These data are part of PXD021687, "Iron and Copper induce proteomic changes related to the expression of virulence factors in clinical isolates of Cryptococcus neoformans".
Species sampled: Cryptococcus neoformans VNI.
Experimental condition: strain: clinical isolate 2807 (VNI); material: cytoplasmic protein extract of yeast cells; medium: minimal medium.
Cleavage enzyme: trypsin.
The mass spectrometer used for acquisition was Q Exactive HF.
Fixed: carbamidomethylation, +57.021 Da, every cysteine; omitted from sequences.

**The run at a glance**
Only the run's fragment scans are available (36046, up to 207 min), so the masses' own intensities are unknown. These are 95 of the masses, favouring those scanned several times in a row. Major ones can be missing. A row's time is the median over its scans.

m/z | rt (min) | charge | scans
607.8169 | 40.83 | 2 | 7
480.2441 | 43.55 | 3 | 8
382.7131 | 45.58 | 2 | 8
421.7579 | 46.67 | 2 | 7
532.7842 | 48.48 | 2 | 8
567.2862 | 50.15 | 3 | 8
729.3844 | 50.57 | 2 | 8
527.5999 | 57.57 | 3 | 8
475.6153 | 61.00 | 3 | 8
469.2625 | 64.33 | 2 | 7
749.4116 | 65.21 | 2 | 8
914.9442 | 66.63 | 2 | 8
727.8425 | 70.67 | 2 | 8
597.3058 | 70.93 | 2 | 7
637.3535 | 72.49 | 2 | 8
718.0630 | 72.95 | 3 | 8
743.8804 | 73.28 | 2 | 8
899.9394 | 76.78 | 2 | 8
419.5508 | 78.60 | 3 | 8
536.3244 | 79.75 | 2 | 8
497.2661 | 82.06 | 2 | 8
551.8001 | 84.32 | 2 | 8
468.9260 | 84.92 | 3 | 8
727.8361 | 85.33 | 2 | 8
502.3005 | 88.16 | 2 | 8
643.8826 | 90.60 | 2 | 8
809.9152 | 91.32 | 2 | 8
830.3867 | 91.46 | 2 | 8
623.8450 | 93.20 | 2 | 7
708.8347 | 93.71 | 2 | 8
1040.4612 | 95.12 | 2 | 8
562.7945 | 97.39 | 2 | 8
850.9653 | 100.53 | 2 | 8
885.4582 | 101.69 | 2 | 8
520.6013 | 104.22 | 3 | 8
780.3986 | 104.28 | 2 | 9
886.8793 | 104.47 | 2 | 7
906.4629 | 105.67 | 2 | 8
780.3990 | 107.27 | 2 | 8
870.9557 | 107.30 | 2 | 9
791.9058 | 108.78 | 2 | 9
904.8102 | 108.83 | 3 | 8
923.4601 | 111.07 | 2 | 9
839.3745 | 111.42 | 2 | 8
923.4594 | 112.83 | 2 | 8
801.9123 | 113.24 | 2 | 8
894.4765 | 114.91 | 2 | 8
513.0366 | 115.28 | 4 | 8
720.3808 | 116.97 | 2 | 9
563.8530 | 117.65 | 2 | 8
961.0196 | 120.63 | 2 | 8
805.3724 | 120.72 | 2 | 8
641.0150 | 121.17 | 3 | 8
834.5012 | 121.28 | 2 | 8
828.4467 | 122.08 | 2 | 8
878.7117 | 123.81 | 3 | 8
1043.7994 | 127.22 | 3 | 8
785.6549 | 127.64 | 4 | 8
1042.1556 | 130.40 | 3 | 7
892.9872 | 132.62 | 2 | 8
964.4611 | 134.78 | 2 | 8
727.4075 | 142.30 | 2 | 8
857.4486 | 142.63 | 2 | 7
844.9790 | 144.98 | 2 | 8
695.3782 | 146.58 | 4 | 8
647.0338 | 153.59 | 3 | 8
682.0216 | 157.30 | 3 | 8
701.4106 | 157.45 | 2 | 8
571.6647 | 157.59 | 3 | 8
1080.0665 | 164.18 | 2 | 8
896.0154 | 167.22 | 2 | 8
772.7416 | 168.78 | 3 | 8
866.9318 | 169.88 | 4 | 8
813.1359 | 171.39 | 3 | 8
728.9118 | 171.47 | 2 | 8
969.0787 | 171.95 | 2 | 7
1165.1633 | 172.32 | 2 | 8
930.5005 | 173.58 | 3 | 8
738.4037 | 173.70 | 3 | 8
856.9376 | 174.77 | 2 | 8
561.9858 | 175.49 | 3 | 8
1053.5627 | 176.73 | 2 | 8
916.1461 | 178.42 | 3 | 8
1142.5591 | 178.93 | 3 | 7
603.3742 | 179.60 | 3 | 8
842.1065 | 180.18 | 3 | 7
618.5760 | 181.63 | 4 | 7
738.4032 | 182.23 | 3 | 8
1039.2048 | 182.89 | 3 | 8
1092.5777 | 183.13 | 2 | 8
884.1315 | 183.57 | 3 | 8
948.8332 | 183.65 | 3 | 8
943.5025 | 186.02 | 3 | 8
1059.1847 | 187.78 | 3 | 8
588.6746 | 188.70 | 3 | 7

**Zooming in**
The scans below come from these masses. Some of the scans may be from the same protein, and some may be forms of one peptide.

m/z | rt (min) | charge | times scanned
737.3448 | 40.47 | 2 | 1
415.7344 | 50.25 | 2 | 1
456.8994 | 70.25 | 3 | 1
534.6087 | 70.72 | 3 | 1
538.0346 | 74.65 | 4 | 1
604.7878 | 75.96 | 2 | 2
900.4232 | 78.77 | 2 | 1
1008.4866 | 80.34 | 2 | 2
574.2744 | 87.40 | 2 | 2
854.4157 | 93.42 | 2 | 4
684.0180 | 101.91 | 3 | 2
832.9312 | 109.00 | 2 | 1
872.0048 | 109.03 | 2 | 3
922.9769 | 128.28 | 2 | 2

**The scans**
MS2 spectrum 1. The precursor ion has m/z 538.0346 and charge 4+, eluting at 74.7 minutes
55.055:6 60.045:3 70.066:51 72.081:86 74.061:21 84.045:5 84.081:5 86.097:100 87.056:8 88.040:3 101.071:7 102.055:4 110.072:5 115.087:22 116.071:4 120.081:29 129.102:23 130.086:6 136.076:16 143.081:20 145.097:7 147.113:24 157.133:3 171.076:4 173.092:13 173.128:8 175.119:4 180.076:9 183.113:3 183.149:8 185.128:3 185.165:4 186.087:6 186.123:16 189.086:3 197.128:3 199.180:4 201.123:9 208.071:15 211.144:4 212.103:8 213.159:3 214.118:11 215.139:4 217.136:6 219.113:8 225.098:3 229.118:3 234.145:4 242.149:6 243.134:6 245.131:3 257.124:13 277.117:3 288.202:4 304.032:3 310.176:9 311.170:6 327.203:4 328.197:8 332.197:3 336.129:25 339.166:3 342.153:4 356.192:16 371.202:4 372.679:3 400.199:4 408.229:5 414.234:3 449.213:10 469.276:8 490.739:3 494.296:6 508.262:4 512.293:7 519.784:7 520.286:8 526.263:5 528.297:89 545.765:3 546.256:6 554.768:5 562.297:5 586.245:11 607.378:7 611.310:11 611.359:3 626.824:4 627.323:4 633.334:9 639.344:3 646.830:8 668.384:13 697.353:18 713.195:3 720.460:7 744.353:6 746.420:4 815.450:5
Assignment: AANVISTVTALQLCAQHHSK
Match confidence: 99%
Matched peaks:
| m/z | ion |
|---|---|
| 147.113 | y_1 +K |
| 74.061 | y_1²⁺ |
| 234.145 | y_2 +S |
| 371.202 | y_3 +H |
| 508.262 | y_4 +H |
| 490.739 | y_8²⁺ |
| 554.768 | y_9²⁺ +Q |
| 611.310 | y_10²⁺ +L |
| 646.830 | y_11²⁺ +A |
| 697.353 | y_12²⁺ +T |
| 143.081 | b_2 +AA |
| 257.124 | b_3 +N |
| 356.192 | b_4 +V |
| 469.276 | b_5 +I |
| 129.102 | y_1-H2O |
| 130.086 | y_1-NH3 |
| 545.765 | y_9-H2O²⁺ |
| 546.256 | y_9-NH3²⁺ |
| 339.166 | b_4-NH3 |
| 115.087 | a_2 |
| 328.197 | a_4 |
| 327.203 | internal NVI |
| 414.234 | internal NVIS |
| 60.045 | imm(S) |
| 72.081 | imm(V) |
| 84.045 | imm(Q-NH3) |
| 84.081 | imm(K-NH3) |
| 86.097 | imm(L/I) |
| 87.056 | imm(N) |
| 101.071 | imm(Q) |
| 110.072 | imm(H) |

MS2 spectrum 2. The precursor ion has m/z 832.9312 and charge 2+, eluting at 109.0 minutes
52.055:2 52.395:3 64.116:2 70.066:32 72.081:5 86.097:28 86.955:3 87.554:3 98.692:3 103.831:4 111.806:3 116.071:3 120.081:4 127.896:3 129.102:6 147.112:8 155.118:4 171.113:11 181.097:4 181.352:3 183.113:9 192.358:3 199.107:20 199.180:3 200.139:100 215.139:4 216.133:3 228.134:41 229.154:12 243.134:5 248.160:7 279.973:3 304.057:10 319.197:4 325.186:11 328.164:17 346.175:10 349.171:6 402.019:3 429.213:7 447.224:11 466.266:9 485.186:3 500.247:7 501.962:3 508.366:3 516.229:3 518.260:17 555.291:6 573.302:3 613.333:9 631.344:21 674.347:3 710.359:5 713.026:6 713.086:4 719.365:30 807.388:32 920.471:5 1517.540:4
Assignment: NLPTFTALPEDFATK
Match confidence: 99%
Matched peaks:
| m/z | ion |
|---|---|
| 147.112 | y_1 +K |
| 248.160 | y_2 +T |
| 319.197 | y_3 +A |
| 466.266 | y_4 +F |
| 807.388 | y_7 +PED |
| 920.471 | y_8 +L |
| 719.365 | y_13²⁺ |
| 228.134 | b_2 +NL |
| 325.186 | b_3 +P |
| 573.302 | b_5 +TF |
| 674.347 | b_6 +T |
| 129.102 | y_1-H2O |
| 710.359 | y_13-H2O²⁺ |
| 555.291 | b_5-H2O |
| 200.139 | a_2 |
| 171.113 | internal PT-CO |
| 181.097 | internal PT-H2O |
| 199.107 | internal PT |
| 328.164 | internal PTF-H2O |
| 346.175 | internal PTF |
| 447.224 | internal PTFT |
| 518.260 | internal PTFTA |
| 631.344 | internal PTFTAL |
| 70.066 | imm(P) |
| 86.097 | imm(L/I) |
| 120.081 | imm(F) |

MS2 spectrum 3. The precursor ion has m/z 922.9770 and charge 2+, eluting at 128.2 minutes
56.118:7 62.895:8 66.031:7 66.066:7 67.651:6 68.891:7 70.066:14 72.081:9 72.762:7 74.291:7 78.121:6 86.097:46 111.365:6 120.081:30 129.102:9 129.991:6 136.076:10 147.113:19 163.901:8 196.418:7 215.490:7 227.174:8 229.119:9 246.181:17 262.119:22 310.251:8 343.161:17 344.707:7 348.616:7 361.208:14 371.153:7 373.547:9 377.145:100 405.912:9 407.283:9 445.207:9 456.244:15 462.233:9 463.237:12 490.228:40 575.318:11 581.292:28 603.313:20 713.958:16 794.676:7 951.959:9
Assignment: FNDLLGSLQLYGYDVK
Match confidence: 99%
Matched peaks:
| m/z | ion |
|---|---|
| 147.113 | y_1 +K |
| 246.181 | y_2 +V |
| 361.208 | y_3 +D |
| 581.292 | y_5 +GY |
| 262.119 | b_2 +FN |
| 377.145 | b_3 +D |
| 490.228 | b_4 +L |
| 603.313 | b_5 +L |
| 129.102 | y_1-H2O |
| 462.233 | a_4 |
| 575.318 | a_5 |
| 227.174 | internal LL |
| 229.119 | internal DL |
| 343.161 | internal NDL |
| 456.244 | internal NDLL |
| 72.081 | imm(V) |
| 86.097 | imm(L/I) |
| 120.081 | imm(F) |
| 136.076 | imm(Y) |

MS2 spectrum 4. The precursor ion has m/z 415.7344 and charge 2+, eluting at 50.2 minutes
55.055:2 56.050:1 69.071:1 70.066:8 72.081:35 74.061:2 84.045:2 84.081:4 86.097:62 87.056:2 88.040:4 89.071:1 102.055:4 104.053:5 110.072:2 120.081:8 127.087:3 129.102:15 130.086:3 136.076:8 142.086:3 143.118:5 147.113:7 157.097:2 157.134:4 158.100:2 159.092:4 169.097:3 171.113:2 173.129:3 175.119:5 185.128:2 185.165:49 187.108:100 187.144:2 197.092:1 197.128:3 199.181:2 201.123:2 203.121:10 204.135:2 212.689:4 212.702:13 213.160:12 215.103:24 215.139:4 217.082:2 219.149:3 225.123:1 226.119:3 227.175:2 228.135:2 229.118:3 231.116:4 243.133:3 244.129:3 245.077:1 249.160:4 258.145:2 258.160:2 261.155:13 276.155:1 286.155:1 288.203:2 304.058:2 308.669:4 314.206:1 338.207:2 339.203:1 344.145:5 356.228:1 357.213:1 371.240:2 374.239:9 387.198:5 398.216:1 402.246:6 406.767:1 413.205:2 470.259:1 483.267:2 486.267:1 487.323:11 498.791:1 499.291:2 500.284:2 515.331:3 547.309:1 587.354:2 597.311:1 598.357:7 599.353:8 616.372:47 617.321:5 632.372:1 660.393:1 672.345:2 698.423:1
Assignment: DVELLNK
Match confidence: 99%
Matched peaks:
| m/z | ion |
|---|---|
| 147.113 | y_1 +K |
| 261.155 | y_2 +N |
| 374.239 | y_3 +L |
| 487.323 | y_4 +L |
| 616.372 | y_5 +E |
| 215.103 | b_2 +DV |
| 344.145 | b_3 +E |
| 129.102 | y_1-H2O |
| 130.086 | y_1-NH3 |
| 244.129 | y_2-NH3 |
| 356.228 | y_3-H2O |
| 357.213 | y_3-NH3 |
| 598.357 | y_5-H2O |
| 197.092 | b_2-H2O |
| 88.040 | a_1 |
| 187.108 | a_2 |
| 199.181 | internal LL-CO |
| 201.123 | internal VE-CO |
| 215.139 | internal EL-CO |
| 225.123 | internal EL-H2O |
| 227.175 | internal LL |
| 228.135 | internal LN |
| 229.118 | internal VE |
| 243.133 | internal EL |
| 470.259 | internal ELLN |
| 72.081 | imm(V) |
| 84.045 | imm(E-H2O) |
| 84.081 | imm(K-NH3) |
| 86.097 | imm(L/I) |
| 87.056 | imm(N) |
| 102.055 | imm(E) |

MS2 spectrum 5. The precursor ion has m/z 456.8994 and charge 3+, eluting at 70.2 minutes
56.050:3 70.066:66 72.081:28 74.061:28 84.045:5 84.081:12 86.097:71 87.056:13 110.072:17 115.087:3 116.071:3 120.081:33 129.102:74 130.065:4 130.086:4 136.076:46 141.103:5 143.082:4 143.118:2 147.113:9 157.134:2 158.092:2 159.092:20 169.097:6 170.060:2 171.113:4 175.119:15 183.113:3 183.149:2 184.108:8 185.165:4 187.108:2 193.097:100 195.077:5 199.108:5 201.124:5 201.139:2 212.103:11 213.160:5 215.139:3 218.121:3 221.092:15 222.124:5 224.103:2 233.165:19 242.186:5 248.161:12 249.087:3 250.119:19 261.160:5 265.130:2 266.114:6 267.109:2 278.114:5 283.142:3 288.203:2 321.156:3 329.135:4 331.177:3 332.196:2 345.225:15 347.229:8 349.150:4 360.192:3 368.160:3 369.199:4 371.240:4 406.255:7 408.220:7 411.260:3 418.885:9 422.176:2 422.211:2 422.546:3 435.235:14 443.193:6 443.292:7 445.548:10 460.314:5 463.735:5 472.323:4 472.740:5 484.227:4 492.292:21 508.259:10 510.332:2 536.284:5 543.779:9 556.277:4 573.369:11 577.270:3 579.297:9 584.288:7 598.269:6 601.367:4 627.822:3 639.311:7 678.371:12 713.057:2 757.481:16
Assignment: NPAAAEHWFGIR
Match confidence: 99%
Matched peaks:
| m/z | ion |
|---|---|
| 175.119 | y_1 +R |
| 288.203 | y_2 +I |
| 345.225 | y_3 +G |
| 492.292 | y_4 +F |
| 678.371 | y_5 +W |
| 408.220 | y_6²⁺ +H |
| 472.740 | y_7²⁺ +E |
| 508.259 | y_8²⁺ +A |
| 543.779 | y_9²⁺ +A |
| 579.297 | y_10²⁺ +A |
| 627.822 | y_11²⁺ +P |
| 418.885 | y_11³⁺ |
| 212.103 | b_2 +NP |
| 283.142 | b_3 +A |
| 158.092 | y_1-NH3 |
| 331.177 | y_5-NH3²⁺ |
| 463.735 | y_7-H2O²⁺ |
| 195.077 | b_2-NH3 |
| 265.130 | b_3-H2O |
| 266.114 | b_3-NH3 |
| 87.056 | a_1 |
| 184.108 | a_2 |
| 577.270 | internal PAAAEH |
| 70.066 | imm(P) |
| 84.045 | imm(E-H2O) |
| 86.097 | imm(L/I) |
| 110.072 | imm(H) |
| 120.081 | imm(F) |
| 159.092 | imm(W) |
Likely co-fragmented peptide: GYFIKPTVIVTK (3+), giving y_1 147.113, b_2 221.092, y_2 248.161, y_3 347.229, b_3 368.160, y_4 460.314, y_7 757.481

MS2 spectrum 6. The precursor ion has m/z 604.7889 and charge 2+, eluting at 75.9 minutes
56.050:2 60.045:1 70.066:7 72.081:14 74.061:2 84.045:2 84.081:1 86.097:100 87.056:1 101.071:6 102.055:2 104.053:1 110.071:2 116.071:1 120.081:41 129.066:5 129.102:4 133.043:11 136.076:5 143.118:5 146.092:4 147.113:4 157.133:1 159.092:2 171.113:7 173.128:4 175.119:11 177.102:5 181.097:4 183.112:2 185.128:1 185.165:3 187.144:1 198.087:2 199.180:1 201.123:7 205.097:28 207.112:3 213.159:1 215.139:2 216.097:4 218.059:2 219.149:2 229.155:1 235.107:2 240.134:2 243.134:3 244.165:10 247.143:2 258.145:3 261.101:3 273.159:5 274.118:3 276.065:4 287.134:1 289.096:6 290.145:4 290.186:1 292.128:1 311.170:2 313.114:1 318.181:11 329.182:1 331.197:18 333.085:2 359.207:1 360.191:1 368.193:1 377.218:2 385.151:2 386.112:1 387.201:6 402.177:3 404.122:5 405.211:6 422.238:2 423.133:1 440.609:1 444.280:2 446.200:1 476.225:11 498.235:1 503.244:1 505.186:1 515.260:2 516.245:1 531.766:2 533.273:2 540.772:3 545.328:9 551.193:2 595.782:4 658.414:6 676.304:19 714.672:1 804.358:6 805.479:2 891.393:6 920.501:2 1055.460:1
Assignment: FGLSQAEWDR
Match confidence: 99%
Matched peaks:
| m/z | ion |
|---|---|
| 175.119 | y_1 +R |
| 290.145 | y_2 +D |
| 476.225 | y_3 +W |
| 676.304 | y_5 +AE |
| 804.358 | y_6 +Q |
| 891.393 | y_7 +S |
| 446.200 | y_7²⁺ |
| 205.097 | b_2 +FG |
| 318.181 | b_3 +L |
| 405.211 | b_4 +S |
| 533.273 | b_5 +Q |
| 387.201 | b_4-H2O |
| 515.260 | b_5-H2O |
| 516.245 | b_5-NH3 |
| 177.102 | a_2 |
| 290.186 | a_3 |
| 377.218 | a_4 |
| 595.782 | prec-H2O²⁺ |
| 143.118 | internal GL-CO |
| 171.113 | internal GL |
| 173.128 | internal LS-CO |
| 183.112 | internal LS-H2O |
| 198.087 | internal SQ-H2O |
| 201.123 | internal LS |
| 216.097 | internal SQ |
| 240.134 | internal GLS-H2O |
| 258.145 | internal GLS |
| 287.134 | internal SQA |
| 311.170 | internal LSQ-H2O |
| 329.182 | internal LSQ |
| 60.045 | imm(S) |
| 84.045 | imm(E-H2O) |
| 86.097 | imm(L/I) |
| 101.071 | imm(Q) |
| 102.055 | imm(E) |
| 120.081 | imm(F) |
| 159.092 | imm(W) |

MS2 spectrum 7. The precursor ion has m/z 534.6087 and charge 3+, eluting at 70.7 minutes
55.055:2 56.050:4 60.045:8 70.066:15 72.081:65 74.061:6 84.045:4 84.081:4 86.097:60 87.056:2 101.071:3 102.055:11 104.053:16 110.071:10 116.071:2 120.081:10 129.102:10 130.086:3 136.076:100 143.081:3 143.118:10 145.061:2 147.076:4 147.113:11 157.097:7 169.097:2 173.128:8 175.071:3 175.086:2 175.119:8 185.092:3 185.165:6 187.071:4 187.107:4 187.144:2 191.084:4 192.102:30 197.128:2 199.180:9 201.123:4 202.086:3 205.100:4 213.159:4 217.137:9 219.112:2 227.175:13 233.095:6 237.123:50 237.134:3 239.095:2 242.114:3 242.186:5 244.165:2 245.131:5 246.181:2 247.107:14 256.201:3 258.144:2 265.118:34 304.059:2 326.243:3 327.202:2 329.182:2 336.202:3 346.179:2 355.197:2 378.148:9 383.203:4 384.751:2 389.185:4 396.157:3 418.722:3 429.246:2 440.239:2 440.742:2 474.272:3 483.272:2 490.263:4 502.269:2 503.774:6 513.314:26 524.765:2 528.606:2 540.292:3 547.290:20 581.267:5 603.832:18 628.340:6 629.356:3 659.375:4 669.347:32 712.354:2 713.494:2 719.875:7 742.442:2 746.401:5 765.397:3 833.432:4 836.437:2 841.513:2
Assignment: YTMLSGIAHDPIQR
Match confidence: 99%
Matched peaks:
| m/z | ion |
|---|---|
| 175.119 | y_1 +R |
| 513.314 | y_4 +PIQ |
| 628.340 | y_5 +D |
| 765.397 | y_6 +H |
| 383.203 | y_6²⁺ |
| 836.437 | y_7 +A |
| 418.722 | y_7²⁺ |
| 503.774 | y_9²⁺ +GI |
| 547.290 | y_10²⁺ +S |
| 603.832 | y_11²⁺ +L |
| 669.347 | y_12²⁺ +M |
| 719.875 | y_13²⁺ +T |
| 265.118 | b_2 +YT |
| 396.157 | b_3 +M |
| 247.107 | b_2-H2O |
| 378.148 | b_3-H2O |
| 237.123 | a_2 |
| 528.606 | prec-H2O³⁺ |
| 145.061 | internal SG |
| 173.128 | internal LS-CO |
| 201.123 | internal LS |
| 205.100 | internal TM-CO |
| 217.137 | internal ML-CO |
| 233.095 | internal TM |
| 245.131 | internal ML |
| 258.144 | internal LSG |
| 329.182 | internal SGIA |
| 346.179 | internal TML |
| 389.185 | internal MLSG |
| 60.045 | imm(S) |
| 70.066 | imm(P) |
| 74.061 | imm(T) |
| 84.045 | imm(Q-NH3) |
| 86.097 | imm(L/I) |
| 101.071 | imm(Q) |
| 104.053 | imm(M) |
| 110.071 | imm(H) |
| 136.076 | imm(Y) |

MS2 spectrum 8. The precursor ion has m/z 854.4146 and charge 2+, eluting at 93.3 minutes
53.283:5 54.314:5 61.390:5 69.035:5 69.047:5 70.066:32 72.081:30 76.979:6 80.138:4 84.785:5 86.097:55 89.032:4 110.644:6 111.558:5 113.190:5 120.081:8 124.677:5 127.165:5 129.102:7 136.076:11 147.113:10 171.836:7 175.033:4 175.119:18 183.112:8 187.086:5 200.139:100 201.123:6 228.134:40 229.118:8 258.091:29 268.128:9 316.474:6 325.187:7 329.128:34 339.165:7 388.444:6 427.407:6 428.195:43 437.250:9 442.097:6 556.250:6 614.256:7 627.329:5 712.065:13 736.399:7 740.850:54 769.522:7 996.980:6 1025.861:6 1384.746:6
Assignment: NIPCAVGEMGEIYVR
Match confidence: 90%
Matched peaks:
| m/z | ion |
|---|---|
| 175.119 | y_1 +R |
| 437.250 | y_3 +YV |
| 736.399 | y_6 +GEI |
| 740.850 | y_13²⁺ |
| 228.134 | b_2 +NI |
| 325.187 | b_3 +P |
| 556.250 | b_5 +CA |
| 200.139 | a_2 |
| 258.091 | internal PC |
| 329.128 | internal PCA |
| 428.195 | internal PCAV |
| 614.256 | internal PCAVGE |
| 70.066 | imm(P) |
| 72.081 | imm(V) |
| 86.097 | imm(L/I) |
| 136.076 | imm(Y) |

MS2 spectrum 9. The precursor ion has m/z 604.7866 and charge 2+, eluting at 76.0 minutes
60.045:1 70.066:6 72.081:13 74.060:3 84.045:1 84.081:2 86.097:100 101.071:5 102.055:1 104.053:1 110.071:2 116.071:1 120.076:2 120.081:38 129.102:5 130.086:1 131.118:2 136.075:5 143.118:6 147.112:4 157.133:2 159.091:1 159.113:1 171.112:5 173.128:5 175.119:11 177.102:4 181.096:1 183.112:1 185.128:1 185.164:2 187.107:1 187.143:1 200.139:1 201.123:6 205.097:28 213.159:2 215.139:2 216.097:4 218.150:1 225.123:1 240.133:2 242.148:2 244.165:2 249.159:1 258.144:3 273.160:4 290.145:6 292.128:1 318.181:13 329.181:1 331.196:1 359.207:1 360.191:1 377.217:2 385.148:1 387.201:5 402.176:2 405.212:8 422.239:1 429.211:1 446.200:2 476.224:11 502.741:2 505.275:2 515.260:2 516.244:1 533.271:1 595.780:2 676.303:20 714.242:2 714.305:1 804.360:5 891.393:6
The same precursor as scan 6 and at about the same time. The peaks in common include scan 6's b_5, y_1, y_2, y_3, y_5, y_6, y_7 and y_7²⁺.
Assignment: FGLSQAEWDR
Match confidence: 99%
Matched peaks:
| m/z | ion |
|---|---|
| 175.119 | y_1 +R |
| 290.145 | y_2 +D |
| 476.224 | y_3 +W |
| 676.303 | y_5 +AE |
| 804.360 | y_6 +Q |
| 891.393 | y_7 +S |
| 446.200 | y_7²⁺ |
| 502.741 | y_8²⁺ +L |
| 205.097 | b_2 +FG |
| 318.181 | b_3 +L |
| 405.212 | b_4 +S |
| 533.271 | b_5 +Q |
| 387.201 | b_4-H2O |
| 515.260 | b_5-H2O |
| 516.244 | b_5-NH3 |
| 177.102 | a_2 |
| 377.217 | a_4 |
| 505.275 | a_5 |
| 595.780 | prec-H2O²⁺ |
| 143.118 | internal GL-CO |
| 171.112 | internal GL |
| 173.128 | internal LS-CO |
| 183.112 | internal LS-H2O |
| 201.123 | internal LS |
| 216.097 | internal SQ |
| 240.133 | internal GLS-H2O |
| 258.144 | internal GLS |
| 329.181 | internal LSQ |
| 60.045 | imm(S) |
| 84.045 | imm(E-H2O) |
| 86.097 | imm(L/I) |
| 101.071 | imm(Q) |
| 102.055 | imm(E) |
| 120.081 | imm(F) |
| 159.091 | imm(W) |

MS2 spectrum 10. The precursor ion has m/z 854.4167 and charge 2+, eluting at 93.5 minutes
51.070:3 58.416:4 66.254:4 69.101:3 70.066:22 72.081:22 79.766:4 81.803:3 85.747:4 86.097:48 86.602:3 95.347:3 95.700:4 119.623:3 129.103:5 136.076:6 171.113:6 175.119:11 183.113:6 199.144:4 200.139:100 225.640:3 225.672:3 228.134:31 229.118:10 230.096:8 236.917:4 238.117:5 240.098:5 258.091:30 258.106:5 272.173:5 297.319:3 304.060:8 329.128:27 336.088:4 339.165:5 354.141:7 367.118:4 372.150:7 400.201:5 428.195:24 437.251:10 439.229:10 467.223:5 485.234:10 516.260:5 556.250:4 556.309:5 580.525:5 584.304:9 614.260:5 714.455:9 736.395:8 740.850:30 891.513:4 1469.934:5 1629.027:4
The same precursor as scan 8 and at about the same time. The peaks in common include that scan's b_2, b_5, y_1, y_3, y_6 and y_13²⁺.
Assignment: NIPCAVGEMGEIYVR
Match confidence: 90%
Matched peaks:
| m/z | ion |
|---|---|
| 175.119 | y_1 +R |
| 437.251 | y_3 +YV |
| 736.395 | y_6 +GEI |
| 740.850 | y_13²⁺ |
| 228.134 | b_2 +NI |
| 556.250 | b_5 +PCA |
| 200.139 | a_2 |
| 171.113 | internal AV |
| 230.096 | internal PC-CO |
| 258.091 | internal PC |
| 329.128 | internal PCA |
| 428.195 | internal PCAV |
| 614.260 | internal PCAVGE |
| 70.066 | imm(P) |
| 72.081 | imm(V) |
| 86.097 | imm(L/I) |
| 136.076 | imm(Y) |

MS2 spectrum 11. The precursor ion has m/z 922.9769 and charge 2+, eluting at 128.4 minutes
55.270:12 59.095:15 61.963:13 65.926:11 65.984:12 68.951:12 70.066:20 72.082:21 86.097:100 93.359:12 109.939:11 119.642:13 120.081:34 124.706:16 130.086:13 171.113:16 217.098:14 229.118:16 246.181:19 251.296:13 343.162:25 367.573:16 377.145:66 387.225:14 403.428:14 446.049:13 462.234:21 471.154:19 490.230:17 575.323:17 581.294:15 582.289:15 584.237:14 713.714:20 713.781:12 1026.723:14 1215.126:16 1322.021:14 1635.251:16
Same precursor as scan 3 and at about the same time. Recurring here: that scan's b_3, b_4, y_2 and y_5.
Assignment: FNDLLGSLQLYGYDVK
Match confidence: 90%
Matched peaks:
| m/z | ion |
|---|---|
| 246.181 | y_2 +VK |
| 581.294 | y_5 +GYD |
| 377.145 | b_3 +FND |
| 490.230 | b_4 +L |
| 130.086 | y_1-NH3 |
| 462.234 | a_4 |
| 343.162 | internal NDL |
| 72.082 | imm(V) |
| 86.097 | imm(L/I) |
| 120.081 | imm(F) |

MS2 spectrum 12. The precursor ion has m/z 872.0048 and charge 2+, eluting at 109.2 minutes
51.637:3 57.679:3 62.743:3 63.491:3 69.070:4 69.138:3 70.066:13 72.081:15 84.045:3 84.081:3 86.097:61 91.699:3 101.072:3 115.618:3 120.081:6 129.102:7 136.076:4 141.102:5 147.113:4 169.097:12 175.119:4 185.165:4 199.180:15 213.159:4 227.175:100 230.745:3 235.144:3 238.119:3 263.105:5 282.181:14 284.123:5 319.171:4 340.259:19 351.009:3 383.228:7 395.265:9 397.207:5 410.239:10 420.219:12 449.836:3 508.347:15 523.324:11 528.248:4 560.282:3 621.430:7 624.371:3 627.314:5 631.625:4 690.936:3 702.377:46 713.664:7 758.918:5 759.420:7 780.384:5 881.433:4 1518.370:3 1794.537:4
Assignment: LLIPAIQLTSSSVTGSR
Match confidence: 99%
Matched peaks:
| m/z | ion |
|---|---|
| 175.119 | y_1 +R |
| 319.171 | y_3 +GS |
| 420.219 | y_4 +T |
| 780.384 | y_8 |
| 881.433 | y_9 +T |
| 702.377 | y_14²⁺ |
| 758.918 | y_15²⁺ +I |
| 227.175 | b_2 +LL |
| 340.259 | b_3 +I |
| 508.347 | b_5 +PA |
| 621.430 | b_6 +I |
| 199.180 | a_2 |
| 141.102 | internal PA-CO |
| 169.097 | internal PA |
| 282.181 | internal IPA |
| 395.265 | internal LIPA |
| 410.239 | internal PAIQ |
| 523.324 | internal PAIQL |
| 624.371 | internal PAIQLT |
| 70.066 | imm(P) |
| 72.081 | imm(V) |
| 84.045 | imm(Q-NH3) |
| 86.097 | imm(L/I) |
| 101.072 | imm(Q) |
| 759.420 | y_15²⁺+i |

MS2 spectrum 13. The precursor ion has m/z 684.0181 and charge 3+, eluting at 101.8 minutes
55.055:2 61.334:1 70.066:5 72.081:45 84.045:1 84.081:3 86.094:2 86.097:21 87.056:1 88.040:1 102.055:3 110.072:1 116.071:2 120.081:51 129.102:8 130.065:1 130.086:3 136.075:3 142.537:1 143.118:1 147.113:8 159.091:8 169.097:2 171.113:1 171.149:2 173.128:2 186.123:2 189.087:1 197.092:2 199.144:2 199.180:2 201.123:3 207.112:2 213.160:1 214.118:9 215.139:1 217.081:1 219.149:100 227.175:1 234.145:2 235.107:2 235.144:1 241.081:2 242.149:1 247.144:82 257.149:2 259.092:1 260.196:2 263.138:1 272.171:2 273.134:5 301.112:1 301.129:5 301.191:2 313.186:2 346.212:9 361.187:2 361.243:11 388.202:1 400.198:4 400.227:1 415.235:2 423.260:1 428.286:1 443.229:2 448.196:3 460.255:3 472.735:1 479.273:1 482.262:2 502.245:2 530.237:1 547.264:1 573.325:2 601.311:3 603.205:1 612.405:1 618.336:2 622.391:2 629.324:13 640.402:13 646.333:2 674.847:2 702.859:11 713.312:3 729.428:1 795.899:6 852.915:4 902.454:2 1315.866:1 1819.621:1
Assignment: FVVNWFGQDVERPDTLK
Match confidence: 99%
Matched peaks:
| m/z | ion |
|---|---|
| 147.113 | y_1 +K |
| 260.196 | y_2 +L |
| 361.243 | y_3 +T |
| 573.325 | y_5 +PD |
| 729.428 | y_6 +R |
| 479.273 | y_8²⁺ +VE |
| 629.324 | y_11²⁺ +GQD |
| 702.859 | y_12²⁺ +F |
| 795.899 | y_13²⁺ +W |
| 852.915 | y_14²⁺ +N |
| 902.454 | y_15²⁺ +V |
| 247.144 | b_2 +FV |
| 346.212 | b_3 +V |
| 460.255 | b_4 +N |
| 646.333 | b_5 +W |
| 129.102 | y_1-H2O |
| 130.086 | y_1-NH3 |
| 443.229 | b_4-NH3 |
| 219.149 | a_2 |
| 618.336 | a_5 |
| 171.149 | internal VV-CO |
| 186.123 | internal VN-CO |
| 189.087 | internal DT-CO |
| 199.144 | internal VV |
| 214.118 | internal VN |
| 215.139 | internal TL |
| 217.081 | internal DT |
| 273.134 | internal NW-CO |
| 301.112 | internal GQD |
| 301.129 | internal NW |
| 313.186 | internal VVN |
| 400.198 | internal VNW |
| 448.196 | internal NWF |
| 547.264 | internal VNWF |
| 70.066 | imm(P) |
| 72.081 | imm(V) |
| 84.045 | imm(E-H2O) |
| 84.081 | imm(K-NH3) |
| 86.097 | imm(L/I) |
| 87.056 | imm(N) |
| 88.040 | imm(D) |
| 102.055 | imm(E) |
| 120.081 | imm(F) |
| 159.091 | imm(W) |

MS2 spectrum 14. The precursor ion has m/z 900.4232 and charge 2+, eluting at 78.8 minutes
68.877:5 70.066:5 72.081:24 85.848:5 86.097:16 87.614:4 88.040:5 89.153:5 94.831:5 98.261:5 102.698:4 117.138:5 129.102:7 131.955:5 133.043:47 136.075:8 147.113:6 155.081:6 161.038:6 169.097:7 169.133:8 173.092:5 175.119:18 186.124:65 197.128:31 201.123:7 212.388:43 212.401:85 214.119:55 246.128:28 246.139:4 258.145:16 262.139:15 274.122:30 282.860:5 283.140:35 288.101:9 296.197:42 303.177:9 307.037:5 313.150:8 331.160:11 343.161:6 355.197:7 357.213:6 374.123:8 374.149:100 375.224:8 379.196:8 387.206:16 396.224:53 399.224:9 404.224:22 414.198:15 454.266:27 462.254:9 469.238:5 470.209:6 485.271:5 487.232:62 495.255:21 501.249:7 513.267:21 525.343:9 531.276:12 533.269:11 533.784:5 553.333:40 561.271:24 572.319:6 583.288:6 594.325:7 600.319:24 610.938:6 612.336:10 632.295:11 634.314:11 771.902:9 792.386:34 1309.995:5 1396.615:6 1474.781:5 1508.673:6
Assignment: NVCIINMYGTTETQR
Match confidence: 99%
Matched peaks:
| m/z | ion |
|---|---|
| 175.119 | y_1 +R |
| 303.177 | y_2 +Q |
| 404.224 | y_3 +T |
| 533.269 | y_4 +E |
| 634.314 | y_5 +T |
| 792.386 | y_7 +GT |
| 214.119 | b_2 +NV |
| 374.149 | b_3 +C |
| 487.232 | b_4 +I |
| 600.319 | b_5 +I |
| 1396.615 | b_12 |
| 470.209 | b_4-NH3 |
| 583.288 | b_5-NH3 |
| 186.124 | a_2 |
| 572.319 | a_5 |
| 387.206 | internal CII |
| 501.249 | internal CIIN |
| 72.081 | imm(V) |
| 86.097 | imm(L/I) |
| 133.043 | imm(C(cam)) |
| 136.075 | imm(Y) |
Likely co-fragmented peptide: ATGTTVVADTGDFTSIDK (2+), giving y_1 147.113, b_2 173.092, y_2 262.139, b_4 331.160, y_3 375.224, y_4 462.254, b_6 531.276

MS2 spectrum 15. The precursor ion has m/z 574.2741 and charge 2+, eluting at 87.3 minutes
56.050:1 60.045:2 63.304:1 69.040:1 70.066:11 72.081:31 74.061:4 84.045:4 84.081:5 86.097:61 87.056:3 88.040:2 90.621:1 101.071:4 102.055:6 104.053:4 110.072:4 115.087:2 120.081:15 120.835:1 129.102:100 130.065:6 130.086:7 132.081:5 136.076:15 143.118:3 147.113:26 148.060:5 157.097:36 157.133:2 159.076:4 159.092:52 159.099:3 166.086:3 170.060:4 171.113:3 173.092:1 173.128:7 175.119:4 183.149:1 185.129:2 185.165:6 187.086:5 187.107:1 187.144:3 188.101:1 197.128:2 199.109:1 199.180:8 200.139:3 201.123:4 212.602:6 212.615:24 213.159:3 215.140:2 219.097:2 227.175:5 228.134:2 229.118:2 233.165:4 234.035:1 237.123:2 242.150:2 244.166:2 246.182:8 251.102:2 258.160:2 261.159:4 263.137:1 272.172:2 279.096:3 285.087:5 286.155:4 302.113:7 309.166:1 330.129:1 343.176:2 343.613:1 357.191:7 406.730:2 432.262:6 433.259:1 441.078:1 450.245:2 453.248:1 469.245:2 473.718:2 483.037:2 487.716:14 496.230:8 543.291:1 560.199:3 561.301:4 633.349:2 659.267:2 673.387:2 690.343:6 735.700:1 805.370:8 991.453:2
Assignment: GVWDEEWVK
Match confidence: 99%
Matched peaks:
| m/z | ion |
|---|---|
| 147.113 | y_1 +K |
| 246.182 | y_2 +V |
| 432.262 | y_3 +W |
| 561.301 | y_4 +E |
| 690.343 | y_5 +E |
| 805.370 | y_6 +D |
| 991.453 | y_7 +W |
| 496.230 | y_7²⁺ |
| 157.097 | b_2 +GV |
| 343.176 | b_3 +W |
| 130.086 | y_1-NH3 |
| 543.291 | y_4-H2O |
| 487.716 | y_7-NH3²⁺ |
| 129.102 | a_2 |
| 258.160 | internal VW-CO |
| 286.155 | internal VW |
| 302.113 | internal WD |
| 560.199 | internal WDEE |
| 72.081 | imm(V) |
| 84.045 | imm(E-H2O) |
| 84.081 | imm(K-NH3) |
| 88.040 | imm(D) |
| 102.055 | imm(E) |
| 159.092 | imm(W) |

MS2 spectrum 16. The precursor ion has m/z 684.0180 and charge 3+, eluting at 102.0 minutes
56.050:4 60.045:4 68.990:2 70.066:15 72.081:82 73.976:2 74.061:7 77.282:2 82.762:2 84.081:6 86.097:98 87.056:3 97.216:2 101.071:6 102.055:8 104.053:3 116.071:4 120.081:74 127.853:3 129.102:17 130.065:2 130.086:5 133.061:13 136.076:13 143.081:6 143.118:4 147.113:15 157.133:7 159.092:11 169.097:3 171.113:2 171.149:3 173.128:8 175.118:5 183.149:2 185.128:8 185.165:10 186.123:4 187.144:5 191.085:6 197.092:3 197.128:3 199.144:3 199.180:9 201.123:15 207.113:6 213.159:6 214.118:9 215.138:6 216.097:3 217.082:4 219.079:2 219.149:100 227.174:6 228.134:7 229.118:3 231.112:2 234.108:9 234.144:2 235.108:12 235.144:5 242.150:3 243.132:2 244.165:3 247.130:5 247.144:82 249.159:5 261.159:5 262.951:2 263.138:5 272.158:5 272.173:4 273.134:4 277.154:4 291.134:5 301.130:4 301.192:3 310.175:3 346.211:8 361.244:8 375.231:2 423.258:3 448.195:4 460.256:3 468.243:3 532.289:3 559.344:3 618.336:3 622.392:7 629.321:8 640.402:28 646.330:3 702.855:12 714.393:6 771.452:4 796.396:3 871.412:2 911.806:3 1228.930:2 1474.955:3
Same precursor as scan 13 and at about the same time. Recurring here: that scan's b_2, b_3, b_4, b_5, y_1, y_3, y_11²⁺ and y_12²⁺.
Assignment: FVVNWFGQDVERPDTLK
Match confidence: 90%
Matched peaks:
| m/z | ion |
|---|---|
| 147.113 | y_1 +K |
| 74.061 | y_1²⁺ |
| 361.244 | y_3 +TL |
| 629.321 | y_11²⁺ |
| 702.855 | y_12²⁺ +F |
| 247.144 | b_2 +FV |
| 346.211 | b_3 +V |
| 460.256 | b_4 +N |
| 646.330 | b_5 +W |
| 129.102 | y_1-H2O |
| 130.086 | y_1-NH3 |
| 219.149 | a_2 |
| 618.336 | a_5 |
| 171.149 | internal VV-CO |
| 186.123 | internal VN-CO |
| 187.144 | internal TL-CO |
| 197.128 | internal TL-H2O |
| 199.144 | internal VV |
| 201.123 | internal VE-CO |
| 214.118 | internal VN |
| 215.138 | internal TL |
| 217.082 | internal DT |
| 229.118 | internal VE |
| 273.134 | internal NW-CO |
| 301.130 | internal NW |
| 448.195 | internal NWF |
| 70.066 | imm(P) |
| 72.081 | imm(V) |
| 84.081 | imm(K-NH3) |
| 86.097 | imm(L/I) |
| 87.056 | imm(N) |
| 101.071 | imm(Q) |
| 102.055 | imm(E) |
| 120.081 | imm(F) |
| 159.092 | imm(W) |

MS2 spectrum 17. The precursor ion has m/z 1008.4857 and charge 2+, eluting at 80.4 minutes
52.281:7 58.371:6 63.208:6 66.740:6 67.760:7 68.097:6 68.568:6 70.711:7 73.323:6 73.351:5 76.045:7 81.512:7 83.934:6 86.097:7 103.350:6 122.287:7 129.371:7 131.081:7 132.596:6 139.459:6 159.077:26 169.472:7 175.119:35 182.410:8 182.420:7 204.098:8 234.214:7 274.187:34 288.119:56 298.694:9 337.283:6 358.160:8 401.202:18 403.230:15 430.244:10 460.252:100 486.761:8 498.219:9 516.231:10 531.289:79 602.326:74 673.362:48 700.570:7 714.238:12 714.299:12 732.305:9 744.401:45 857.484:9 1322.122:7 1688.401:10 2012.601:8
Assignment: SAELDDTNAQNLAAAAGEVR
Match confidence: 99%
Matched peaks:
| m/z | ion |
|---|---|
| 175.119 | y_1 +R |
| 274.187 | y_2 +V |
| 403.230 | y_3 +E |
| 460.252 | y_4 +G |
| 531.289 | y_5 +A |
| 602.326 | y_6 +A |
| 673.362 | y_7 +A |
| 744.401 | y_8 +A |
| 857.484 | y_9 +L |
| 159.077 | b_2 +SA |
| 288.119 | b_3 +E |
| 401.202 | b_4 +L |
| 516.231 | b_5 +D |
| 732.305 | b_7 +DT |
| 498.219 | b_5-H2O |
| 714.299 | b_7-H2O |
| 131.081 | a_2 |
| 358.160 | internal ELD |
| 86.097 | imm(L/I) |

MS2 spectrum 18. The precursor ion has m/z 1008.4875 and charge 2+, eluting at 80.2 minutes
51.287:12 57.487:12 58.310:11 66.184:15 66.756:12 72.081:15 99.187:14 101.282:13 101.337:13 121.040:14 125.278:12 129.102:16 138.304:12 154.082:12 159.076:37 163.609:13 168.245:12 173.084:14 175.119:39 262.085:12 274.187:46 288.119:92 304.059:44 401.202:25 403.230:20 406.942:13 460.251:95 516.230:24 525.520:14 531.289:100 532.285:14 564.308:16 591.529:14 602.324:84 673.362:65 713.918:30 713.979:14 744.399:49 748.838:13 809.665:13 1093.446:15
Same precursor as scan 17 and at about the same time. Shared peaks include that scan's y_1, y_2, y_3, y_4, y_5, y_6, y_7 and y_8.
Assignment: SAELDDTNAQNLAAAAGEVR
Match confidence: 99%
Matched peaks:
| m/z | ion |
|---|---|
| 175.119 | y_1 +R |
| 274.187 | y_2 +V |
| 403.230 | y_3 +E |
| 460.251 | y_4 +G |
| 531.289 | y_5 +A |
| 602.324 | y_6 +A |
| 673.362 | y_7 +A |
| 744.399 | y_8 +A |
| 159.076 | b_2 +SA |
| 288.119 | b_3 +E |
| 401.202 | b_4 +L |
| 516.230 | b_5 +D |
| 72.081 | imm(V) |

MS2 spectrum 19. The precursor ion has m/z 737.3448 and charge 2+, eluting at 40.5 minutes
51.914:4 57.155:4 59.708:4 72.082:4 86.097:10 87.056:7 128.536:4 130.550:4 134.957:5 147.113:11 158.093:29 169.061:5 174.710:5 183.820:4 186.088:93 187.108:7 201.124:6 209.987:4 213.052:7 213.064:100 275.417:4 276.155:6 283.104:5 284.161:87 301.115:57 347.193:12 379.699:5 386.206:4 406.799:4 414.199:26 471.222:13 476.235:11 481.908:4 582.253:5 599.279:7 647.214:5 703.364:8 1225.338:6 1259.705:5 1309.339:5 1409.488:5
Assignment: NADLGGAGDGAVEAEK
Match confidence: 99%
Matched peaks:
| m/z | ion |
|---|---|
| 147.113 | y_1 +K |
| 276.155 | y_2 +E |
| 347.193 | y_3 +A |
| 476.235 | y_4 +E |
| 703.364 | y_7 +GAV |
| 186.088 | b_2 +NA |
| 301.115 | b_3 +D |
| 414.199 | b_4 +L |
| 471.222 | b_5 +G |
| 599.279 | b_7 +GA |
| 169.061 | b_2-NH3 |
| 283.104 | b_3-H2O |
| 582.253 | b_7-NH3 |
| 87.056 | a_1 |
| 158.093 | a_2 |
| 386.206 | a_4 |
| 72.082 | imm(V) |
| 86.097 | imm(L/I) |

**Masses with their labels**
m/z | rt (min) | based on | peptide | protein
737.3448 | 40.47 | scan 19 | NADLGGAGDGAVEAEK | Alpha-aminoadipate reductase (J9VYK4)
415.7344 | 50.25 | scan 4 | DVELLNK | Alpha-aminoadipate reductase (J9VYK4)
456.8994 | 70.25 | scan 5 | NPAAAEHWFGIR | Alpha-aminoadipate reductase (J9VYK4)
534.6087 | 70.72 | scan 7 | YTMLSGIAHDPIQR | Alpha-aminoadipate reductase (J9VYK4)
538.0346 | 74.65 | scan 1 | AANVISTVTALQLCAQHHSK | Alpha-aminoadipate reductase (J9VYK4)
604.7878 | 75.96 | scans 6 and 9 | FGLSQAEWDR | Alpha-aminoadipate reductase (J9VYK4)
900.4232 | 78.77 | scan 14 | NVCIINMYGTTETQR | Alpha-aminoadipate reductase (J9VYK4)
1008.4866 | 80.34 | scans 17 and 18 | SAELDDTNAQNLAAAAGEVR | Alpha-aminoadipate reductase (J9VYK4)
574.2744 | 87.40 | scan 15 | GVWDEEWVK | Alpha-aminoadipate reductase (J9VYK4)
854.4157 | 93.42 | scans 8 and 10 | NIPCAVGEMGEIYVR | Alpha-aminoadipate reductase (J9VYK4)
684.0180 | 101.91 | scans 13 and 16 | FVVNWFGQDVERPDTLK | Alpha-aminoadipate reductase (J9VYK4)
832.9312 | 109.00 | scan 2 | NLPTFTALPEDFATK | Alpha-aminoadipate reductase (J9VYK4)
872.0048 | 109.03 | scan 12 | LLIPAIQLTSSSVTGSR | Alpha-aminoadipate reductase (J9VYK4)
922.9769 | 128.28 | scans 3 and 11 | FNDLLGSLQLYGYDVK | Alpha-aminoadipate reductase (J9VYK4)

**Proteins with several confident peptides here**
- Scans 1, 2, 3, 4, 5, 6, 7, 8, 9, 10, 11, 12, 13, 14, 15, 16, 17, 18 and 19: 14 peptides of Alpha-aminoadipate reductase (CNAG_03588, J9VYK4). These scans cover residues 412-428, 498-511, 594-608, 652-666, 684-700, 703-714, 960-975, 982-1003, 1056-1064, 1080-1089, 1115-1134, 1284-1299 and 1339-1358 of its 1409 residues.